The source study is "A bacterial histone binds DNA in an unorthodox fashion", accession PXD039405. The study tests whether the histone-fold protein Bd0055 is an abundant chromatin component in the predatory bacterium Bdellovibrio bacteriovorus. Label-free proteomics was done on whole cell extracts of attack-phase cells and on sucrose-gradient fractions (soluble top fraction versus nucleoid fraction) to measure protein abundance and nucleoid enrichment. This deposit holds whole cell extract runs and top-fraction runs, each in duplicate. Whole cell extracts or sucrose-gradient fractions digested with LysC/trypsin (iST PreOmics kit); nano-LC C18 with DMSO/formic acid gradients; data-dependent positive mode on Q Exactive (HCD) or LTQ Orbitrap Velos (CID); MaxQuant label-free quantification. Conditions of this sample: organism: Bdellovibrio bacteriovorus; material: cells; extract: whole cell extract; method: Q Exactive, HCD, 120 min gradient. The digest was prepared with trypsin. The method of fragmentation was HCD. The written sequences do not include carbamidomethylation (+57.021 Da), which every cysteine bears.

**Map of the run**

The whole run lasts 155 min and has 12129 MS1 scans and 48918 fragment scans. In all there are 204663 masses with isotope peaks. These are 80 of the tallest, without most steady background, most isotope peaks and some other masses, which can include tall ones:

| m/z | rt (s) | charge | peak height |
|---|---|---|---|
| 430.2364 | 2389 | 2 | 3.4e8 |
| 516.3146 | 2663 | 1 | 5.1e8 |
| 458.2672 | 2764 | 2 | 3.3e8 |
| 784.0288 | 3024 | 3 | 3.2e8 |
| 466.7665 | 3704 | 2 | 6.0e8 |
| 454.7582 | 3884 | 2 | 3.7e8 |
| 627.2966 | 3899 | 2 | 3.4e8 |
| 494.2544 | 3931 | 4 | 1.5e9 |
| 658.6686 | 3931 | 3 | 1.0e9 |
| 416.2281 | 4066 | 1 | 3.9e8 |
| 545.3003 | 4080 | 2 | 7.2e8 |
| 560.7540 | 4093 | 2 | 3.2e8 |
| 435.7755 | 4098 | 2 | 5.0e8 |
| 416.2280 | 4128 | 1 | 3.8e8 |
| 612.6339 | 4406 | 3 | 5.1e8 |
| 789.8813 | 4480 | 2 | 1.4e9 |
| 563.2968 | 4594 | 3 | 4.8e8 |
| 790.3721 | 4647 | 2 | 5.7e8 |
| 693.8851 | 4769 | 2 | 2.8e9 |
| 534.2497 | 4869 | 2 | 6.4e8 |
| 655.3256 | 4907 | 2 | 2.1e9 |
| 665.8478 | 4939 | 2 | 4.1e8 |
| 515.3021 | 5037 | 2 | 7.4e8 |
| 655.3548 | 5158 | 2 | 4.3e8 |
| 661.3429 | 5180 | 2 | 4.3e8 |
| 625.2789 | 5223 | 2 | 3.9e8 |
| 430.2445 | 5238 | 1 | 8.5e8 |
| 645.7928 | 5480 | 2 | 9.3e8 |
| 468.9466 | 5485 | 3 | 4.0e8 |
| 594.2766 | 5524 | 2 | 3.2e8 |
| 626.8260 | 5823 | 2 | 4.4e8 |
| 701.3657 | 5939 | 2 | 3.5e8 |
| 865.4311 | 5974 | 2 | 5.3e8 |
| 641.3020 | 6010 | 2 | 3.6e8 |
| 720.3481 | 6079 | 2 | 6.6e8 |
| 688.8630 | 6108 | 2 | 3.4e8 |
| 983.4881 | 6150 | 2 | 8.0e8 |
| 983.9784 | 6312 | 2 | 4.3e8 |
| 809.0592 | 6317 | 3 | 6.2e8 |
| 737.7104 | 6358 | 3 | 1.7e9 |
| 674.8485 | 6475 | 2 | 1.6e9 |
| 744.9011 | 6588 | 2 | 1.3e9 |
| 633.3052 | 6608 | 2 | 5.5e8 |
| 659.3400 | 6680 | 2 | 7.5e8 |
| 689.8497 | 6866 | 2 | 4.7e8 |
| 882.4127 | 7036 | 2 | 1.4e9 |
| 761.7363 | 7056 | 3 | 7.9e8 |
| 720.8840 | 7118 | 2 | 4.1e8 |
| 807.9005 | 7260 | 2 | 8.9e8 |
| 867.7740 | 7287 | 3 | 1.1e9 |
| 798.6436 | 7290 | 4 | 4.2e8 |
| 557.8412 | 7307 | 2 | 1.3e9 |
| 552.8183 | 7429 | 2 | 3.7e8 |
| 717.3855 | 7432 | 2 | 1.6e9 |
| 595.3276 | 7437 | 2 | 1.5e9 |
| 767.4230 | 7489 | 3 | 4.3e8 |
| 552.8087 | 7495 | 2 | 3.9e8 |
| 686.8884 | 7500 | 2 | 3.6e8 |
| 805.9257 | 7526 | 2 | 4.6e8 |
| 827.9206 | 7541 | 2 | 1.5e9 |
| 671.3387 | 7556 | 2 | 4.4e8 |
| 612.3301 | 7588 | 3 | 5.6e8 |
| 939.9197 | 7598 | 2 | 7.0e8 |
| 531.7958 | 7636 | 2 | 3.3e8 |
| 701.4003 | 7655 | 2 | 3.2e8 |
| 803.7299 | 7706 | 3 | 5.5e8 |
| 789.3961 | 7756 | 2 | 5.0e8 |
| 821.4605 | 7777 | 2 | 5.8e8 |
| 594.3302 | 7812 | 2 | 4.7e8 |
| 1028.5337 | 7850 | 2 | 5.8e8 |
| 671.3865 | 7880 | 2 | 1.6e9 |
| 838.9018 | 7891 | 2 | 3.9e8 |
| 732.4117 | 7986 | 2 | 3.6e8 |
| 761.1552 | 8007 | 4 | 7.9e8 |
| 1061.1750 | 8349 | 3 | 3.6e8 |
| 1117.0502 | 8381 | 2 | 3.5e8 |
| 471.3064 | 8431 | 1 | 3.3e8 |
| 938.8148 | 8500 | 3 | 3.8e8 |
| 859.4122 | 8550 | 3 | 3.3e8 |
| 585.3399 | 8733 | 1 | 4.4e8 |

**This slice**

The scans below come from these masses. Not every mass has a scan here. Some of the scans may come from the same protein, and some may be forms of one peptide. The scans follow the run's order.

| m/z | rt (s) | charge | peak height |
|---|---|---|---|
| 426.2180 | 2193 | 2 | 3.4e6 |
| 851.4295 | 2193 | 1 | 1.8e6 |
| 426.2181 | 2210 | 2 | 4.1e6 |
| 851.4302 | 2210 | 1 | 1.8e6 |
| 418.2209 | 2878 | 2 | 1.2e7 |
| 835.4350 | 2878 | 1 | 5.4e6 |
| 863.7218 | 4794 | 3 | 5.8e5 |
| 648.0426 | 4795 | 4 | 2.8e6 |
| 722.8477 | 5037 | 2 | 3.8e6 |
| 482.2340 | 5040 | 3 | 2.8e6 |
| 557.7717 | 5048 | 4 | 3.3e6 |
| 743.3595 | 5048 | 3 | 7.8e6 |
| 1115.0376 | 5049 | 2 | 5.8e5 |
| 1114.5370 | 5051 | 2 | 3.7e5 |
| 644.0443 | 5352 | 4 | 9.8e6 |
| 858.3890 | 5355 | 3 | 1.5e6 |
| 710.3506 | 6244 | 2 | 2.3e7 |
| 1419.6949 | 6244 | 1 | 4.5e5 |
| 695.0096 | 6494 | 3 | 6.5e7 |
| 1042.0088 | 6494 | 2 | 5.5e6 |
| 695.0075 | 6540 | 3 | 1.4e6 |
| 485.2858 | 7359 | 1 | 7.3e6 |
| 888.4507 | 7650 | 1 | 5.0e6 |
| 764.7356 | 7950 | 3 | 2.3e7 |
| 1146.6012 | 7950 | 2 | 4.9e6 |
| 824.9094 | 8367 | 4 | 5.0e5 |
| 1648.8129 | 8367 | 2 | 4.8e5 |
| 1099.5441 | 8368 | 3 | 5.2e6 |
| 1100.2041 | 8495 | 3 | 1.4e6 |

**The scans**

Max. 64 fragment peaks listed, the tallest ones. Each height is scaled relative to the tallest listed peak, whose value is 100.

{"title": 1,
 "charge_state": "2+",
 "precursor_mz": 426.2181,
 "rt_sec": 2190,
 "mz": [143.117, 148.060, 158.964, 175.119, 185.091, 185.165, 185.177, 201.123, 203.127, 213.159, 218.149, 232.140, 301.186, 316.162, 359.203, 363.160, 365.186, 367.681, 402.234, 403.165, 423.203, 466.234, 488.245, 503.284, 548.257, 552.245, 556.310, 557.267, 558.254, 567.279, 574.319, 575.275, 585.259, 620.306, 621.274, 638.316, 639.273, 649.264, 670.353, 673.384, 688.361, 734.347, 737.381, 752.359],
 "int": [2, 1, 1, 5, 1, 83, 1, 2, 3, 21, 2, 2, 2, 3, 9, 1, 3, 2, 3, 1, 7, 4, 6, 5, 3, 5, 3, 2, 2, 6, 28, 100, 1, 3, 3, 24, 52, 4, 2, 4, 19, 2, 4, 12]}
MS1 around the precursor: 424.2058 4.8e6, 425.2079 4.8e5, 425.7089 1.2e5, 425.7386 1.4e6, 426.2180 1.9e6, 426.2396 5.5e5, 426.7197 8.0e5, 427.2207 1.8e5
Best candidate: VLSETM[Oxidation]R
Reliability: 0.99
Fragment ions: 175.119 is y1 +R; 423.203 is y3 +TM[Oxidation]; 552.245 is y4 +E; 639.273 is y5 +S; 752.359 is y6 +L; 213.159 is b2 +VL; 359.203 is y3-CH4SO; 488.245 is y4-CH4SO; 575.275 is y5-CH4SO; 621.274 is y5-H2O; 688.361 is y6-CH4SO; 734.347 is y6-H2O; 367.681 is y6-H2O^2; 185.165 is a2; 201.123 is internal LS
Probable co-eluting peptide: LVATTM[Oxidation]AK, 2+, precursor 425.74. Ions: 218.149 is y2; 365.186 is y3; 466.234 is y4; 567.279 is y5; 638.316 is y6; 737.381 is y7

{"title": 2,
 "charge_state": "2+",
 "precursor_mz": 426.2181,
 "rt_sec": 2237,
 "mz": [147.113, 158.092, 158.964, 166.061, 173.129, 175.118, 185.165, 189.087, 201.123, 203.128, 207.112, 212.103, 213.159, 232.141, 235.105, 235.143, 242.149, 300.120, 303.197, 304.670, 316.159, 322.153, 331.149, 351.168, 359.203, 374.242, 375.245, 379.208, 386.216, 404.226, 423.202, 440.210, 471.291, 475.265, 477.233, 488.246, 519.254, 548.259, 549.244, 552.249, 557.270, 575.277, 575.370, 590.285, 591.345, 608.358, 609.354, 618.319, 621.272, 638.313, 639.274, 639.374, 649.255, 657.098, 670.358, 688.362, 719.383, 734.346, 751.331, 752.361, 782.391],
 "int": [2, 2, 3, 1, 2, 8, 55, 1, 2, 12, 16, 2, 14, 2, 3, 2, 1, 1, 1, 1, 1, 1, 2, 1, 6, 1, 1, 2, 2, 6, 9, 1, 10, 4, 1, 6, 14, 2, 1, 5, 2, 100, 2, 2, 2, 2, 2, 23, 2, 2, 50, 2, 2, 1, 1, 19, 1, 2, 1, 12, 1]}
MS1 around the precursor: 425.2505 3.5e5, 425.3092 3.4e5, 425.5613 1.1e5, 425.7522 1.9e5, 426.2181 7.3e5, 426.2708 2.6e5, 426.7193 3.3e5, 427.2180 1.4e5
The same precursor as scan 1. Shared peaks include that scan's b2, y1, y3, y4, y5 and y6.
Best candidate: VLSETM[Oxidation]R
Reliability: 0.99
Fragment ions: 175.118 is y1 +R; 322.153 is y2 +M[Oxidation]; 423.202 is y3 +T; 552.249 is y4 +E; 639.274 is y5 +S; 752.361 is y6 +L; 213.159 is b2 +VL; 158.092 is y1-NH3; 359.203 is y3-CH4SO; 488.246 is y4-CH4SO; 575.277 is y5-CH4SO; 621.272 is y5-H2O; 688.362 is y6-CH4SO; 734.346 is y6-H2O; 185.165 is a2

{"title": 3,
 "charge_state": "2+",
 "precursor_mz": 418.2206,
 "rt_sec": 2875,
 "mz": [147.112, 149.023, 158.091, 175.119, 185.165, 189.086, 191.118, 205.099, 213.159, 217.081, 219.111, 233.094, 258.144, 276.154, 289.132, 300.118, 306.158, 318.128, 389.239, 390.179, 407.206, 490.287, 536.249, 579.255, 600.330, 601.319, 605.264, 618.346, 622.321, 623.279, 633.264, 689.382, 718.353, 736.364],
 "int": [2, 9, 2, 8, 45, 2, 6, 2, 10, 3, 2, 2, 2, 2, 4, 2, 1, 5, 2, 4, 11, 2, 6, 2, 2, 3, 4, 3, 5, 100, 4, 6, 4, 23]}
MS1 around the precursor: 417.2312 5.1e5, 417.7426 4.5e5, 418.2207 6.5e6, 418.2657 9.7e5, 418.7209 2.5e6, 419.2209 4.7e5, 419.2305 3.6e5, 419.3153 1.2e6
Compared with scan 1, this peptide measures about 16.00 Da lighter. Shared peaks include scan 1's b2 and y1. Shifted by that mass: that scan's y3 to 407.206, y4 to 536.249, y5 to 623.279, y6 to 736.364.
Best candidate: VLSETMR
Reliability: 0.99
Fragment ions: 175.119 is y1 +R; 306.158 is y2 +M; 407.206 is y3 +T; 536.249 is y4 +E; 623.279 is y5 +S; 736.364 is y6 +L; 213.159 is b2 +VL; 158.091 is y1-NH3; 289.132 is y2-NH3; 390.179 is y3-NH3; 605.264 is y5-H2O; 718.353 is y6-H2O; 185.165 is a2; 189.086 is internal SE-CO; 205.099 is internal TM-CO; 217.081 is internal SE; 233.094 is internal TM; 300.118 is internal SET-H2O; 318.128 is internal SET
Probable co-eluting peptide: FAQTLEK, 2+, precursor 418.73. Ions: 147.112 is y1; 219.111 is b2; 276.154 is y2; 389.239 is y3; 490.287 is y4; 618.346 is y5; 689.382 is y6

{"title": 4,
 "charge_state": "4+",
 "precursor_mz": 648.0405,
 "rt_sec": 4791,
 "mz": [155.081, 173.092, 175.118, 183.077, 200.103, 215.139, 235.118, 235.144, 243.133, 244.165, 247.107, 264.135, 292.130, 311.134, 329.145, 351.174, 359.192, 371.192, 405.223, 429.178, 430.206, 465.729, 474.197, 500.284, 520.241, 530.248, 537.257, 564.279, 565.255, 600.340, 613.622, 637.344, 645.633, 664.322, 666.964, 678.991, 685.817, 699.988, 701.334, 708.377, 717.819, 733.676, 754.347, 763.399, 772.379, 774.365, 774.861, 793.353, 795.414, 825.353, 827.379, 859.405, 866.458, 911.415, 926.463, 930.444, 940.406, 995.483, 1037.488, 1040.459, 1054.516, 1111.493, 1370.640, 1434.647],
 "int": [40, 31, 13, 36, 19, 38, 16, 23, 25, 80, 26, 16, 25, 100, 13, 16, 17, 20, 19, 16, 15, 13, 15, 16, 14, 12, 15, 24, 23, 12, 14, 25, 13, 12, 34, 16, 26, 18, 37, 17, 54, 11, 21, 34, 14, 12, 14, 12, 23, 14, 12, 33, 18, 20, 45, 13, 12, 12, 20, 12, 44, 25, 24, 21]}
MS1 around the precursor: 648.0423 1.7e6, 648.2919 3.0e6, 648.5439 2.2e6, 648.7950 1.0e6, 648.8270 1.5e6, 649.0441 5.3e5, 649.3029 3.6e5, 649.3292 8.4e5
Best candidate: EAQYVCGPHLPYDEASAHEM[Oxidation]IR
Reliability: 0.99
Fragment ions: 175.118 is y1 +R; 564.279 is y4 +EM[Oxidation]I; 701.334 is y5 +H; 351.174 is y5^2; 772.379 is y6 +A; 859.405 is y7 +S; 430.206 is y7^2; 930.444 is y8 +A; 465.729 is y8^2; 530.248 is y9^2 +E; 1434.647 is y12 +PYD; 717.819 is y12^2; 774.365 is y13^2 +L; 613.622 is y16^3 +GPH; 666.964 is y17^3 +C; 699.988 is y18^3 +V; 754.347 is y19^3 +Y; 329.145 is b3 +EAQ; 500.284 is y4-CH4SO; 637.344 is y5-CH4SO; 708.377 is y6-CH4SO; 795.414 is y7-CH4SO; 1370.640 is y12-CH4SO; 685.817 is y12-CH4SO^2; 911.415 is y16-NH3^2; 1040.459 is y18-H2O^2; 183.077 is b2-H2O; 311.134 is b3-H2O; 474.197 is b4-H2O; 173.092 is a2; 405.223 is internal GPHL; 774.861 is y13^2+i
Probable co-eluting peptide: LEQYYQIDPK, 2+, precursor 648.83. Ions: 243.133 is b2; 244.165 is y2; 359.192 is y3; 371.192 is b3; 600.340 is y5; 763.399 is y6; 926.463 is y7; 1054.516 is y8

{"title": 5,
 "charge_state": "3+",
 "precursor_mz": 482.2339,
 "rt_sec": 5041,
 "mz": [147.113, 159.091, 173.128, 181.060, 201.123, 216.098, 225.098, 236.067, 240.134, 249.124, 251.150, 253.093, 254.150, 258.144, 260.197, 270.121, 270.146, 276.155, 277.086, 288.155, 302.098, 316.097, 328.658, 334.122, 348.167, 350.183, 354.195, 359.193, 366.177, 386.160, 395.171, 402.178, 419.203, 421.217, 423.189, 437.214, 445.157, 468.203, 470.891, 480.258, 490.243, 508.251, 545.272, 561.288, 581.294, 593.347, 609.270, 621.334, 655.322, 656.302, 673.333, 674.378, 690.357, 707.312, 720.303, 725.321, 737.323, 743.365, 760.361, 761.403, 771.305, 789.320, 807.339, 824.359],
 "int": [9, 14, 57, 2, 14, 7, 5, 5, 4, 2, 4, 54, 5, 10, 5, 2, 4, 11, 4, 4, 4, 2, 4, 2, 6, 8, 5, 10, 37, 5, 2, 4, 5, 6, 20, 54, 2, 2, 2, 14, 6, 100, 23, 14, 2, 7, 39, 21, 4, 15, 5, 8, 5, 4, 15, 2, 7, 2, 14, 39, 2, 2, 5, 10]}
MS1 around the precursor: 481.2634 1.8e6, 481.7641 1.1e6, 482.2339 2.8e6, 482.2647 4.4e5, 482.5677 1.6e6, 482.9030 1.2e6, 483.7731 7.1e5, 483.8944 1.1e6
Best candidate: DHLAALSQWM[Oxidation]EK
Reliability: 0.99
Fragment ions: 147.113 is y1 +K; 276.155 is y2 +E; 423.189 is y3 +M[Oxidation]; 609.270 is y4 +W; 737.323 is y5 +Q; 824.359 is y6 +S; 253.093 is b2 +DH; 366.177 is b3 +L; 437.214 is b4 +A; 508.251 is b5 +A; 621.334 is b6 +L; 258.144 is y2-H2O; 359.193 is y3-CH4SO; 545.272 is y4-CH4SO; 673.333 is y5-CH4SO; 720.303 is y5-NH3; 760.361 is y6-CH4SO; 807.339 is y6-NH3; 348.167 is b3-H2O; 419.203 is b4-H2O; 490.243 is b5-H2O; 690.357 is b7-H2O; 225.098 is a2; 480.258 is a5; 173.128 is internal LS-CO; 201.123 is internal LS; 216.098 is internal SQ; 251.150 is internal HL; 277.086 is internal M[Oxidation]E; 334.122 is internal WM[Oxidation]; 402.178 is internal SQW; 159.091 is immonium W

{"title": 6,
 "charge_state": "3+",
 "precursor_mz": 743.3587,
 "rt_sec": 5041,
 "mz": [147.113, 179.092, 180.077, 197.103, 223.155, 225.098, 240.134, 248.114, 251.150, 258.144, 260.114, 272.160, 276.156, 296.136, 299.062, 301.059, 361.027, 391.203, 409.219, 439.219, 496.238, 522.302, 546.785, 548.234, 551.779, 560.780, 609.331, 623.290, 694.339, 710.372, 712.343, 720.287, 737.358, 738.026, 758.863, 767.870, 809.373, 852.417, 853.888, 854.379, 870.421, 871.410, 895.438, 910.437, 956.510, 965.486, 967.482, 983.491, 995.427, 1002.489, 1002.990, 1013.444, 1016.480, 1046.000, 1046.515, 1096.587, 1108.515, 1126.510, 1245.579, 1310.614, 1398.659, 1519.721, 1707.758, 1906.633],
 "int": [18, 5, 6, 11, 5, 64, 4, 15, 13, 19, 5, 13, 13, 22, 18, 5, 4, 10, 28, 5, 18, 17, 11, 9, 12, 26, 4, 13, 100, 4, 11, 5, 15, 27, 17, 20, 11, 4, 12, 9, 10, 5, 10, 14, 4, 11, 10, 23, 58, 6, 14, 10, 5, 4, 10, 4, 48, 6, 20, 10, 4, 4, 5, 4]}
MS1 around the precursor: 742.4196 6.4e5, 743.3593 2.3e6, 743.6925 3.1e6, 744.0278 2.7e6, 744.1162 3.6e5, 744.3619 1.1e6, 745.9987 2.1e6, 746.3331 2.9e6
Best candidate: HSAIISTCLHLGEDPTGYEK
Reliability: 0.99
Fragment ions: 147.113 is y1 +K; 276.156 is y2 +E; 439.219 is y3 +Y; 496.238 is y4 +G; 694.339 is y6 +PT; 809.373 is y7 +D; 995.427 is y9 +GE; 1108.515 is y10 +L; 1245.579 is y11 +H; 623.290 is y11^2; 853.888 is y15^2; 910.437 is y16^2 +I; 1002.489 is y18^2 +AI; 1046.000 is y19^2 +S; 225.098 is b2 +HS; 296.136 is b3 +A; 409.219 is b4 +I; 522.302 is b5 +I; 609.331 is b6 +S; 710.372 is b7 +T; 870.421 is b8 +C; 983.491 is b9 +L; 560.780 is b10^2 +H; 767.870 is b14^2; 895.438 is b17^2 +PTG; 258.144 is y2-H2O; 391.203 is b4-H2O; 852.417 is b8-H2O; 965.486 is b9-H2O; 551.779 is b10-H2O^2; 758.863 is b14-H2O^2; 197.103 is a2; 737.358 is prec-H2O^3; 223.155 is internal LH-CO; 251.150 is internal LH; 272.160 is internal SAI; 548.234 is internal PTGYE

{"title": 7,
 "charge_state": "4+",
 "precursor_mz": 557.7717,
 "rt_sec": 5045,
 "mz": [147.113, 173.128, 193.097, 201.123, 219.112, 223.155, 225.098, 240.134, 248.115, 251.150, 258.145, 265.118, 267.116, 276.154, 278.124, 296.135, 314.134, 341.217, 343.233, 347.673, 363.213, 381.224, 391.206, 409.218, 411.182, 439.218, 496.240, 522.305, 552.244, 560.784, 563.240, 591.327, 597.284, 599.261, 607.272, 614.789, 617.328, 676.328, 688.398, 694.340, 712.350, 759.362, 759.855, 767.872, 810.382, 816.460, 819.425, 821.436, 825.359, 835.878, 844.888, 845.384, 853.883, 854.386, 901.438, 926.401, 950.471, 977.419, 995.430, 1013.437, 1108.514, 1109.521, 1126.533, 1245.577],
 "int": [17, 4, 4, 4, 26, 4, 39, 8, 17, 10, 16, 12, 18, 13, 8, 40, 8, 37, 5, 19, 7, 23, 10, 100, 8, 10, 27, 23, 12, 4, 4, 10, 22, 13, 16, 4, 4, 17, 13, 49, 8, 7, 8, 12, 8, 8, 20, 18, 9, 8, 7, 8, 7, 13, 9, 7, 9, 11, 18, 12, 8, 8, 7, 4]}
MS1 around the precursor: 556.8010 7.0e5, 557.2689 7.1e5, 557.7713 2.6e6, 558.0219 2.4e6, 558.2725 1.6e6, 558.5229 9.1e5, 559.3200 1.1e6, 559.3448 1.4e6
The same neutral mass as scan 6, in a different charge state and at about the same time. Shared peaks include scan 6's y2, y3, y4, y6, y9, y10, y11 and y15^2.
Best candidate: HSAIISTCLHLGEDPTGYEK
Reliability: 0.99
Fragment ions: 147.113 is y1 +K; 276.154 is y2 +E; 439.218 is y3 +Y; 496.240 is y4 +G; 597.284 is y5 +T; 694.340 is y6 +P; 347.673 is y6^2; 995.430 is y9 +GED; 1108.514 is y10 +L; 1245.577 is y11 +H; 759.855 is y13^2 +CL; 853.883 is y15^2 +ST; 225.098 is b2 +HS; 296.135 is b3 +A; 409.218 is b4 +I; 522.305 is b5 +I; 560.784 is b10^2; 617.328 is b11^2 +L; 767.872 is b14^2 +GED; 258.145 is y2-H2O; 676.328 is y6-H2O; 977.419 is y9-H2O; 844.888 is y15-H2O^2; 845.384 is y15-NH3^2; 278.124 is b3-H2O; 391.206 is b4-H2O; 591.327 is b6-H2O; 381.224 is a4; 173.128 is internal IS-CO; 201.123 is internal IS; 223.155 is internal LH-CO; 251.150 is internal LH; 314.134 is internal DPT; 411.182 is internal CLH; 854.386 is y15^2+i; 1109.521 is y10+i

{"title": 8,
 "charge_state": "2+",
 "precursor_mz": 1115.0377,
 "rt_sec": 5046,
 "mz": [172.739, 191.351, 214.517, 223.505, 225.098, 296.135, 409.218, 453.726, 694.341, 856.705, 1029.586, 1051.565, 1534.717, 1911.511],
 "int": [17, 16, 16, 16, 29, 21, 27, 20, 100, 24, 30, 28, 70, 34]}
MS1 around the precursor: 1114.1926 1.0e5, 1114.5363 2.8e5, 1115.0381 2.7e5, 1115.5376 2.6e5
Best candidate: HSAIISTCLHLGEDPTGYEK via the M+1 peak
Reliability: 0.60
Also possible: something unlisted (prob. 0.40)
Fragment ions: 694.341 is y6; 225.098 is b2 +HS; 296.135 is b3 +A; 409.218 is b4 +I; 1534.717 is b14

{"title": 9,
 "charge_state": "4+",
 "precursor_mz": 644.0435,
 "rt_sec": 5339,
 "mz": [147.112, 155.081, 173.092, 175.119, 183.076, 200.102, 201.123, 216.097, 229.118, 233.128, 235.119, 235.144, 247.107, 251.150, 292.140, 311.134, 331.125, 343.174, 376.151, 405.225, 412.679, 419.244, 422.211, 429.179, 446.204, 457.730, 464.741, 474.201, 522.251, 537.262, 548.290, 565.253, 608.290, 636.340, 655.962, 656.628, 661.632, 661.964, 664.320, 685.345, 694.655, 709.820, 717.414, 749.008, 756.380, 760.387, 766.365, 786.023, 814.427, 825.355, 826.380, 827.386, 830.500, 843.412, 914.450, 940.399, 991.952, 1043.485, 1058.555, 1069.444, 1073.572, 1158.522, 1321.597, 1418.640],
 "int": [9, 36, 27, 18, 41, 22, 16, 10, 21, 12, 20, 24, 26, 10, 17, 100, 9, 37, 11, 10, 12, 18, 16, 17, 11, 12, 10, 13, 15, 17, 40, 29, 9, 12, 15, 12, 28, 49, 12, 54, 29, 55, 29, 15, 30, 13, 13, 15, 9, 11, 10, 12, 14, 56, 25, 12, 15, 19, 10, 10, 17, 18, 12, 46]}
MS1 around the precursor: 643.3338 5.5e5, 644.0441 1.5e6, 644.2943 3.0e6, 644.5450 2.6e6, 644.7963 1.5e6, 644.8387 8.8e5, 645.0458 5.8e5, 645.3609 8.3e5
Compared with scan 4, the neutral mass is about 15.99 Da lighter. Shared peaks include scan 4's y1. Shifted by that mass, divided by the ion's charge: that scan's y4 to 548.290, y5 to 685.345, y5^2 to 343.174, y6 to 756.380, y7 to 843.412.
Best candidate: EAQYVCGPHLPYDEASAHEMIR
Reliability: 0.99
Fragment ions: 175.119 is y1 +R; 419.244 is y3 +MI; 548.290 is y4 +E; 685.345 is y5 +H; 343.174 is y5^2; 229.118 is y5^3; 756.380 is y6 +A; 843.412 is y7 +S; 422.211 is y7^2; 914.450 is y8 +A; 457.730 is y8^2; 1043.485 is y9 +E; 522.251 is y9^2; 1158.522 is y10 +D; 1321.597 is y11 +Y; 1418.640 is y12 +P; 709.820 is y12^2; 766.365 is y13^2 +L; 608.290 is y16^3 +GPH; 991.952 is y17^2 +C; 661.632 is y17^3; 694.655 is y18^3 +V; 749.008 is y19^3 +Y; 826.380 is y7-NH3; 183.076 is b2-H2O; 311.134 is b3-H2O; 474.201 is b4-H2O; 1069.444 is b19-NH3^2; 173.092 is a2; 155.081 is internal GP; 200.102 is internal AQ; 235.119 is internal PH; 251.150 is internal HL; 292.140 is internal GPH; 376.151 is internal PYD; 405.225 is internal GPHL; 661.964 is y17^3+i

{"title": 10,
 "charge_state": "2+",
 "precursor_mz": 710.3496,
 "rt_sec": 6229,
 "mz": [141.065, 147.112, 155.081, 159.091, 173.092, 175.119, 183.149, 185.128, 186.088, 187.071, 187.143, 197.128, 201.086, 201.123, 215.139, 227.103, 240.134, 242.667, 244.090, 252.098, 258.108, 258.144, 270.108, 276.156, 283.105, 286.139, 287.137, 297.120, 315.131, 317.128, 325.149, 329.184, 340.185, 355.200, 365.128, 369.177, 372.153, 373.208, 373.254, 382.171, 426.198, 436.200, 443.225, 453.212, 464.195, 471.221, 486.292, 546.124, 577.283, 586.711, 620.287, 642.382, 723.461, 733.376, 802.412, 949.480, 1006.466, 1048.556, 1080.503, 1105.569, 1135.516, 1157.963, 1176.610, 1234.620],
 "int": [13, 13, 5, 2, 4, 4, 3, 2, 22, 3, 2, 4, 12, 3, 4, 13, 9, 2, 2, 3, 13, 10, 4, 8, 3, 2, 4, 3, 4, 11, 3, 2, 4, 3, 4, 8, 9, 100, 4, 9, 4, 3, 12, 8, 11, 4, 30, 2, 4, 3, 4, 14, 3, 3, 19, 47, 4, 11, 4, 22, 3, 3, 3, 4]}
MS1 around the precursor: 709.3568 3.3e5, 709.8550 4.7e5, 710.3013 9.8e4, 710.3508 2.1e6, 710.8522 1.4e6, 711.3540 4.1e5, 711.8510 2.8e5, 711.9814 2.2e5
Best candidate: GGAEGVFCGVLPEK
Reliability: 0.99
Fragment ions: 147.112 is y1 +K; 276.156 is y2 +E; 373.208 is y3 +P; 486.292 is y4 +L; 642.382 is y6 +GV; 802.412 is y7 +C; 949.480 is y8 +F; 1048.556 is y9 +V; 1105.569 is y10 +G; 1234.620 is y11 +E; 186.088 is b3 +GGA; 315.131 is b4 +E; 372.153 is b5 +G; 471.221 is b6 +V; 258.144 is y2-H2O; 355.200 is y3-H2O; 297.120 is b4-H2O; 453.212 is b6-H2O; 287.137 is a4; 443.225 is a6; 173.092 is internal AE-CO; 187.071 is internal EG; 201.086 is internal AE; 227.103 is internal PE; 258.108 is internal GAE; 286.139 is internal EGV; 317.128 is internal CGV; 340.185 is internal LPE; 365.128 is internal FCG; 464.195 is internal GVFC

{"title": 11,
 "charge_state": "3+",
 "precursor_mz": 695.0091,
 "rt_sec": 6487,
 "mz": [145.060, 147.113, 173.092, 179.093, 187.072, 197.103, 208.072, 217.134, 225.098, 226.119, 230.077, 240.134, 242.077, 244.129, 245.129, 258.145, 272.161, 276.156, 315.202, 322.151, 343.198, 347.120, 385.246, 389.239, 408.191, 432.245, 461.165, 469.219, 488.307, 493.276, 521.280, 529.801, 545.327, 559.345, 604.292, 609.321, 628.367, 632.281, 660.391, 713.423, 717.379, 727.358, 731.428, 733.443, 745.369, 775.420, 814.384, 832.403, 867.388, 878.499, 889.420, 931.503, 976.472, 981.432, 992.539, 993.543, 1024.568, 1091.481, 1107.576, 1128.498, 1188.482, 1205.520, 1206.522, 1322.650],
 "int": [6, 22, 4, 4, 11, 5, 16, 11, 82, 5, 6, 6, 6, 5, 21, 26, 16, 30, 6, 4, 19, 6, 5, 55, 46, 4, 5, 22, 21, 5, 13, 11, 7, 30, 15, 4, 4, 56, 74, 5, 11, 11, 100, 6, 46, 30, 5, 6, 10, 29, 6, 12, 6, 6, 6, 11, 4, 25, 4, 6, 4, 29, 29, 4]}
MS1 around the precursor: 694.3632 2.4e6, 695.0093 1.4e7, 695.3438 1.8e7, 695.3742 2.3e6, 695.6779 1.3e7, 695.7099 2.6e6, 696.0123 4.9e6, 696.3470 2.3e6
Best candidate: SHPFYISGSDNFATAVIEK
Reliability: 0.99
Fragment ions: 147.113 is y1 +K; 276.156 is y2 +E; 389.239 is y3 +I; 488.307 is y4 +V; 559.345 is y5 +A; 660.391 is y6 +T; 731.428 is y7 +A; 878.499 is y8 +F; 992.539 is y9 +N; 1107.576 is y10 +D; 225.098 is b2 +SH; 322.151 is b3 +P; 469.219 is b4 +F; 632.281 is b5 +Y; 745.369 is b6 +I; 832.403 is b7 +S; 889.420 is b8 +G; 1091.481 is b10 +SD; 1205.520 is b11 +N; 258.145 is y2-H2O; 713.423 is y7-H2O; 727.358 is b6-H2O; 814.384 is b7-H2O; 197.103 is a2; 604.292 is a5; 145.060 is internal SG; 173.092 is internal AT; 217.134 is internal PF-CO; 226.119 is internal ATA-H2O; 230.077 is internal DN; 244.129 is internal ATA; 245.129 is internal PF; 272.161 is internal TAV; 343.198 is internal ATAV; 347.120 is internal SGSD; 385.246 is internal TAVI; 408.191 is internal PFY; 1206.522 is b11+i

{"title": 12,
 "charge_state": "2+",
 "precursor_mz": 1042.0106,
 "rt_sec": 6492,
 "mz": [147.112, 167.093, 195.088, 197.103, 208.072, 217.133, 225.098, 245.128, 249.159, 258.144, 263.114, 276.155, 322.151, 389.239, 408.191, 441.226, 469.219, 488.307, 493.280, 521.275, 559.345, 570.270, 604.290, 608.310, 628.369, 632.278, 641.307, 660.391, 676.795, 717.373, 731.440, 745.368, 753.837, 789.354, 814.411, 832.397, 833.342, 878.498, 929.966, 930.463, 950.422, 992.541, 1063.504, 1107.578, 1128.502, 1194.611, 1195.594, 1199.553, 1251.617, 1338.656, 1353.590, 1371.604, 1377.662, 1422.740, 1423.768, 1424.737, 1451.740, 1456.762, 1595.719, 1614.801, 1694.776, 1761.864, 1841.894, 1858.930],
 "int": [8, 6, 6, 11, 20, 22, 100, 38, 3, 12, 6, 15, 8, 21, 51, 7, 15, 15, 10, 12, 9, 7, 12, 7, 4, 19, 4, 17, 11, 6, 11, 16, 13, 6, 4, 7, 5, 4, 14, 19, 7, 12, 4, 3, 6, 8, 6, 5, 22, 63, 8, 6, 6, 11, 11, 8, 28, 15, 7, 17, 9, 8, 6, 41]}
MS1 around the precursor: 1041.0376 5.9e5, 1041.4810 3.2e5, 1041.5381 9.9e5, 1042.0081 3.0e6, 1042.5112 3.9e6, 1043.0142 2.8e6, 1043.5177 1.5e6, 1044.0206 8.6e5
Same neutral mass as scan 11, at another charge and at about the same time. Shared peaks include that scan's y3, y4, y5, y6, y7, y8, y9 and y10.
Best candidate: SHPFYISGSDNFATAVIEK
Reliability: 0.99
Fragment ions: 147.112 is y1 +K; 276.155 is y2 +E; 389.239 is y3 +I; 488.307 is y4 +V; 559.345 is y5 +A; 660.391 is y6 +T; 731.440 is y7 +A; 878.498 is y8 +F; 992.541 is y9 +N; 1107.578 is y10 +D; 1194.611 is y11 +S; 1251.617 is y12 +G; 1338.656 is y13 +S; 1451.740 is y14 +I; 1614.801 is y15 +Y; 1761.864 is y16 +F; 1858.930 is y17 +P; 929.966 is y17^2; 225.098 is b2 +SH; 322.151 is b3 +P; 469.219 is b4 +F; 632.278 is b5 +Y; 745.368 is b6 +I; 832.397 is b7 +S; 676.795 is b12^2; 1595.719 is b15 +ATA; 1694.776 is b16 +V; 258.144 is y2-H2O; 717.373 is y14-H2O^2; 1841.894 is y17-NH3; 753.837 is b14-H2O^2; 789.354 is b15-H2O^2; 197.103 is a2; 441.226 is a4; 604.290 is a5; 217.133 is internal PF-CO; 245.128 is internal PF; 408.191 is internal PFY; 521.275 is internal PFYI; 608.310 is internal PFYIS; 930.463 is y17^2+i

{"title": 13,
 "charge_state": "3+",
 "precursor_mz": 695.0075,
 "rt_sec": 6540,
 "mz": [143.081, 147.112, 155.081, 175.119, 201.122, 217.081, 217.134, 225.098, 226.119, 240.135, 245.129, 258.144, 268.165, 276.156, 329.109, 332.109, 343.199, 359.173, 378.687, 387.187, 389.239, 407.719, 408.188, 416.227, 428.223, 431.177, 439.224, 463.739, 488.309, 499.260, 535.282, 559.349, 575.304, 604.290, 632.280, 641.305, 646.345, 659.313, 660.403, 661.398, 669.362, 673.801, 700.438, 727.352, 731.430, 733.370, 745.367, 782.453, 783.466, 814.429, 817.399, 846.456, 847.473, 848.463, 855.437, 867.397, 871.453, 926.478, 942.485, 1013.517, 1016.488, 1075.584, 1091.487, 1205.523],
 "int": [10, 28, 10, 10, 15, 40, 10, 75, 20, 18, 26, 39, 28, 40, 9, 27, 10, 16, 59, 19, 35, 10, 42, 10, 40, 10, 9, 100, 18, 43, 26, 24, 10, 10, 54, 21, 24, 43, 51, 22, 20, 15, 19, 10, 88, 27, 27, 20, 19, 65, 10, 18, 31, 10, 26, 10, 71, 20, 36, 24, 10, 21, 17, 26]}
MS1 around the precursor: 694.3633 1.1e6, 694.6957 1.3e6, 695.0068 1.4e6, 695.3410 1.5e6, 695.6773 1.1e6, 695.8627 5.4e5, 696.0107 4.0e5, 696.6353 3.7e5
The same precursor as scan 11. Shared peaks include scan 11's b10, b11, y1, y2, y3, y4, y5 and y7.
Best candidate: SHPFYISGSDNFATAVIEK
Reliability: 0.99
Fragment ions: 147.112 is y1 +K; 276.156 is y2 +E; 389.239 is y3 +I; 488.309 is y4 +V; 559.349 is y5 +A; 731.430 is y7 +AT; 225.098 is b2 +SH; 632.280 is b5 +PFY; 745.367 is b6 +I; 1091.487 is b10; 1205.523 is b11 +N; 258.144 is y2-H2O; 727.352 is b6-H2O; 604.290 is a5; 343.199 is internal ATAV

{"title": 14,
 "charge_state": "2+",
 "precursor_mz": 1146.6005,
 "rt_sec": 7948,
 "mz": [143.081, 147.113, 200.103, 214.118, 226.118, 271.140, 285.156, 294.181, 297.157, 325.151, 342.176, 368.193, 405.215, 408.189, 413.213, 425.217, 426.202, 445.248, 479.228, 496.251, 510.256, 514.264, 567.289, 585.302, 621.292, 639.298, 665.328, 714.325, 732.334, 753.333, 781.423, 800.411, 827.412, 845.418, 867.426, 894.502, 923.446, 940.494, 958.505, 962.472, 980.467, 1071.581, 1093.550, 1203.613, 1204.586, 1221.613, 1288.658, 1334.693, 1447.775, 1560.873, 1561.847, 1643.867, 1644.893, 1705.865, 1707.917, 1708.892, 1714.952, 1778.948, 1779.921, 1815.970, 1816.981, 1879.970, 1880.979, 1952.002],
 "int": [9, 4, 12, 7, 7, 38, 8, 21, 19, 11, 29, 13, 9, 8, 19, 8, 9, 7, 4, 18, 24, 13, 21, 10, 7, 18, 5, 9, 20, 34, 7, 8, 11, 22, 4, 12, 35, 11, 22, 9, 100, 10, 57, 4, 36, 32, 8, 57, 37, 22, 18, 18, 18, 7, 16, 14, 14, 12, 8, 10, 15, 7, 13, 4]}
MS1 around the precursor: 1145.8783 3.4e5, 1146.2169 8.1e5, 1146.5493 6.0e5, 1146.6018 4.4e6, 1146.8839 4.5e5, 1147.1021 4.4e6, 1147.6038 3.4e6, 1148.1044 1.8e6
Best candidate: AAQAATAM[Oxidation]LLLQLGGLNESEFK
Reliability: 0.99
Fragment ions: 147.113 is y1 +K; 294.181 is y2 +F; 510.256 is y4 +SE; 639.298 is y5 +E; 753.333 is y6 +N; 923.446 is y8 +GL; 980.467 is y9 +G; 1093.550 is y10 +L; 1221.613 is y11 +Q; 1334.693 is y12 +L; 1447.775 is y13 +L; 1560.873 is y14 +L; 1778.948 is y16 +AM[Oxidation]; 1879.970 is y17 +T; 940.494 is y17^2; 143.081 is b2 +AA; 271.140 is b3 +Q; 342.176 is b4 +A; 413.213 is b5 +A; 514.264 is b6 +T; 585.302 is b7 +A; 732.334 is b8 +M[Oxidation]; 845.418 is b9 +L; 958.505 is b10 +L; 1071.581 is b11 +L; 405.215 is y3-H2O; 621.292 is y5-H2O; 1203.613 is y11-H2O; 1204.586 is y11-NH3; 325.151 is b4-NH3; 496.251 is b6-H2O; 567.289 is b7-H2O; 714.325 is b8-H2O; 781.423 is b9-CH4SO; 827.412 is b9-H2O; 894.502 is b10-CH4SO; 200.103 is internal AQ; 285.156 is internal GLN; 445.248 is internal AM[Oxidation]LL; 1880.979 is y17+i

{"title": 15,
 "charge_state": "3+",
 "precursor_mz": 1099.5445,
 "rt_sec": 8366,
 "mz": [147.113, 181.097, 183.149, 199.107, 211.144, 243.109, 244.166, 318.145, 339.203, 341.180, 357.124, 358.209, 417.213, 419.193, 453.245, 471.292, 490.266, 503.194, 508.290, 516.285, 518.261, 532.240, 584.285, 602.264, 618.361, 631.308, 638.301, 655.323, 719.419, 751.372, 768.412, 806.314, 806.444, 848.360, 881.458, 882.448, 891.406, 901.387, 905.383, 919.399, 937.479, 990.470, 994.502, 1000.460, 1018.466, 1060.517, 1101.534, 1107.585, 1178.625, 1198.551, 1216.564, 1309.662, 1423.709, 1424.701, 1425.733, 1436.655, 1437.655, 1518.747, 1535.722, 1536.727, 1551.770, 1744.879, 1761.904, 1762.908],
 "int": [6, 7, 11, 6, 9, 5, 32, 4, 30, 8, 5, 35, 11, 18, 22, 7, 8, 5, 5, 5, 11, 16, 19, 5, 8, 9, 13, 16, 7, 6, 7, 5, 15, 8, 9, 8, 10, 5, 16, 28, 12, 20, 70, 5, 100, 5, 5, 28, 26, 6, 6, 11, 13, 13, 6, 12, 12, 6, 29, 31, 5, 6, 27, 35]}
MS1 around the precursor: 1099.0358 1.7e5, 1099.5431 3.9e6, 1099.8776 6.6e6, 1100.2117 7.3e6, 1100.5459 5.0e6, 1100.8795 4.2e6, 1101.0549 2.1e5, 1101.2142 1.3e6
Best candidate: VPYGVDGCGIPTYGVPLQNMAIGMSTFINPK
Reliability: 0.99
Fragment ions: 147.113 is y1 +K; 244.166 is y2 +P; 358.209 is y3 +N; 471.292 is y4 +I; 618.361 is y5 +F; 806.444 is y7 +ST; 937.479 is y8 +M; 994.502 is y9 +G; 1107.585 is y10 +I; 1178.625 is y11 +A; 1309.662 is y12 +M; 1423.709 is y13 +N; 1551.770 is y14 +Q; 1761.904 is y16 +PL; 881.458 is y16^2; 417.213 is b4; 516.285 is b5 +V; 631.308 is b6 +D; 848.360 is b8 +GC; 905.383 is b9 +G; 1018.466 is b10 +I; 1216.564 is b12 +PT; 1436.655 is b14 +YG; 1535.722 is b15 +V; 341.180 is y3-NH3; 1744.879 is y16-NH3; 1000.460 is b10-H2O; 1198.551 is b12-H2O; 990.470 is a10; 181.097 is internal PT-H2O; 183.149 is internal IP-CO; 199.107 is internal PT; 211.144 is internal IP; 243.109 is internal QN; 318.145 is internal PYG; 339.203 is internal PLQ; 419.193 is internal PTYG; 453.245 is internal PLQN; 518.261 is internal PTYGV; 532.240 is internal PYGVD; 584.285 is internal PLQNM; 655.323 is internal PLQNMA; 1424.701 is y13+i; 1437.655 is b14+i; 1536.727 is b15+i; 1762.908 is y16+i

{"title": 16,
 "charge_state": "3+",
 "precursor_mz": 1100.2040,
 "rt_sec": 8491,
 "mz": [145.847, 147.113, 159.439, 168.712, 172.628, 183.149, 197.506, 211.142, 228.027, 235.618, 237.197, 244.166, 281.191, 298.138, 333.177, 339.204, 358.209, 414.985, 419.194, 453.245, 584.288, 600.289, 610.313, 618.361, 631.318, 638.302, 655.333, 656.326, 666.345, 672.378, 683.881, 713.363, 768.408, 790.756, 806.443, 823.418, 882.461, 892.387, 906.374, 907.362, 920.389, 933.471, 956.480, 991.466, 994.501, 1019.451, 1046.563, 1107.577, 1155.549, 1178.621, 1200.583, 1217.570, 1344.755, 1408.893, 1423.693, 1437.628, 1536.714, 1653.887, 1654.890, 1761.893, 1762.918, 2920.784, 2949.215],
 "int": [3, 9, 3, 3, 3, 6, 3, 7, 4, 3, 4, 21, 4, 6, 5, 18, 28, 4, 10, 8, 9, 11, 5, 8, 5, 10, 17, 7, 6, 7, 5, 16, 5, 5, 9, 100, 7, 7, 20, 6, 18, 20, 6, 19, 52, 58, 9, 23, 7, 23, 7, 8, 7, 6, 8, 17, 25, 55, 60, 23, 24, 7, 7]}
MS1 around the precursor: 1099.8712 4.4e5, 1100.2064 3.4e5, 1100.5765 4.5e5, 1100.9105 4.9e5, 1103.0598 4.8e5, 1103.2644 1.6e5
Best candidate: VPYGVDGCGIPTYGVPLQNMAIGMSTFINPK via the M+2 peak
Reliability: 0.75
Also possible: VPYGVDGCGIPTYGVPLQ[Deamidated]NMAIGMSTFINPK via the M+1 peak (prob. 0.15); something unlisted (prob. 0.10)
Either deamidation, or the instrument picked a heavier isotope.
Fragment ions (first sequence): 147.113 is y1 +K; 244.166 is y2 +P; 358.209 is y3 +N; 618.361 is y5 +FI; 806.443 is y7 +ST; 994.501 is y9 +GM; 1107.577 is y10 +I; 1178.621 is y11 +A; 655.333 is y12^2 +M; 1423.693 is y13 +N; 1761.893 is y16 +PLQ; 631.318 is b6; 339.204 is internal PLQ; 419.194 is internal PTYG; 453.245 is internal PLQN; 584.288 is internal PLQNM

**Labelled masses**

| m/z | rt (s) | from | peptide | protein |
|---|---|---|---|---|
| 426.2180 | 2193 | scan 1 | VLSETM[Oxidation]R | Asparaginase (Q6MKB9) |
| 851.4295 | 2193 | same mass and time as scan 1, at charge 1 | VLSETM[Oxidation]R | Asparaginase (Q6MKB9) |
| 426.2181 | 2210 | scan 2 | VLSETM[Oxidation]R | Asparaginase (Q6MKB9) |
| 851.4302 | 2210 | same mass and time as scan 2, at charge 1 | VLSETM[Oxidation]R | Asparaginase (Q6MKB9) |
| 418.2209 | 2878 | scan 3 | VLSETMR | Asparaginase (Q6MKB9) |
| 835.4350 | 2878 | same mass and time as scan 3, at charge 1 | VLSETMR | Asparaginase (Q6MKB9) |
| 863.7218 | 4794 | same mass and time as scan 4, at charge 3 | EAQYVCGPHLPYDEASAHEM[Oxidation]IR | Asparaginase (Q6MKB9) |
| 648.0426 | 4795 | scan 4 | EAQYVCGPHLPYDEASAHEM[Oxidation]IR | Asparaginase (Q6MKB9) |
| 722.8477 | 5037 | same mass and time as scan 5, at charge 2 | DHLAALSQWM[Oxidation]EK | Asparaginase (Q6MKB9) |
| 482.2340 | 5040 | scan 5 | DHLAALSQWM[Oxidation]EK | Asparaginase (Q6MKB9) |
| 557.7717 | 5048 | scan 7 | HSAIISTCLHLGEDPTGYEK | Asparaginase (Q6MKB9) |
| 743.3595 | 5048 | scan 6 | HSAIISTCLHLGEDPTGYEK | Asparaginase (Q6MKB9) |
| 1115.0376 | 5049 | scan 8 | HSAIISTCLHLGEDPTGYEK via the M+1 peak (uncertain) | Asparaginase (Q6MKB9), if the peptide is right |
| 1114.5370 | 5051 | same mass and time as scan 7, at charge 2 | HSAIISTCLHLGEDPTGYEK | Asparaginase (Q6MKB9) |
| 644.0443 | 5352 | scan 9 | EAQYVCGPHLPYDEASAHEMIR | Asparaginase (Q6MKB9) |
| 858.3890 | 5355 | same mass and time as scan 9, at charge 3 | EAQYVCGPHLPYDEASAHEMIR | Asparaginase (Q6MKB9) |
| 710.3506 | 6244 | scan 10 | GGAEGVFCGVLPEK | Asparaginase (Q6MKB9) |
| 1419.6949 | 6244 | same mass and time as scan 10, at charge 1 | GGAEGVFCGVLPEK | Asparaginase (Q6MKB9) |
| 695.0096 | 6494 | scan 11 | SHPFYISGSDNFATAVIEK | Asparaginase (Q6MKB9) |
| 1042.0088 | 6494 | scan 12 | SHPFYISGSDNFATAVIEK | Asparaginase (Q6MKB9) |
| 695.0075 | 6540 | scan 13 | SHPFYISGSDNFATAVIEK | Asparaginase (Q6MKB9) |
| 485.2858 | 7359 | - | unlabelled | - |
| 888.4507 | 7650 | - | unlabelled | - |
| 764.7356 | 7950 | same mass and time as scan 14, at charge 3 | AAQAATAM[Oxidation]LLLQLGGLNESEFK | Asparaginase (Q6MKB9) |
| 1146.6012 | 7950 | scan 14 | AAQAATAM[Oxidation]LLLQLGGLNESEFK | Asparaginase (Q6MKB9) |
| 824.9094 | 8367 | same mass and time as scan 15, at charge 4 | VPYGVDGCGIPTYGVPLQNMAIGMSTFINPK | Asparaginase (Q6MKB9) |
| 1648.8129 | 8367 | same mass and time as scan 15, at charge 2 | VPYGVDGCGIPTYGVPLQNMAIGMSTFINPK | Asparaginase (Q6MKB9) |
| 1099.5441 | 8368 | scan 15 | VPYGVDGCGIPTYGVPLQNMAIGMSTFINPK | Asparaginase (Q6MKB9) |
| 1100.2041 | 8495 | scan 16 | VPYGVDGCGIPTYGVPLQNMAIGMSTFINPK via the M+2 peak (uncertain) | Asparaginase (Q6MKB9) |

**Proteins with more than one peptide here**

- Scans 1, 2, 3, 4, 5, 6, 7, 9, 10, 11, 12, 13, 14, 15 and 16: 8 peptides of Asparaginase (Bd2485, Q6MKB9). These scans cover residues 115-126, 131-152, 168-187, 199-205, 211-241, 259-277, 286-299 and 314-335 of its 362 residues. Scan 8 may belong here too.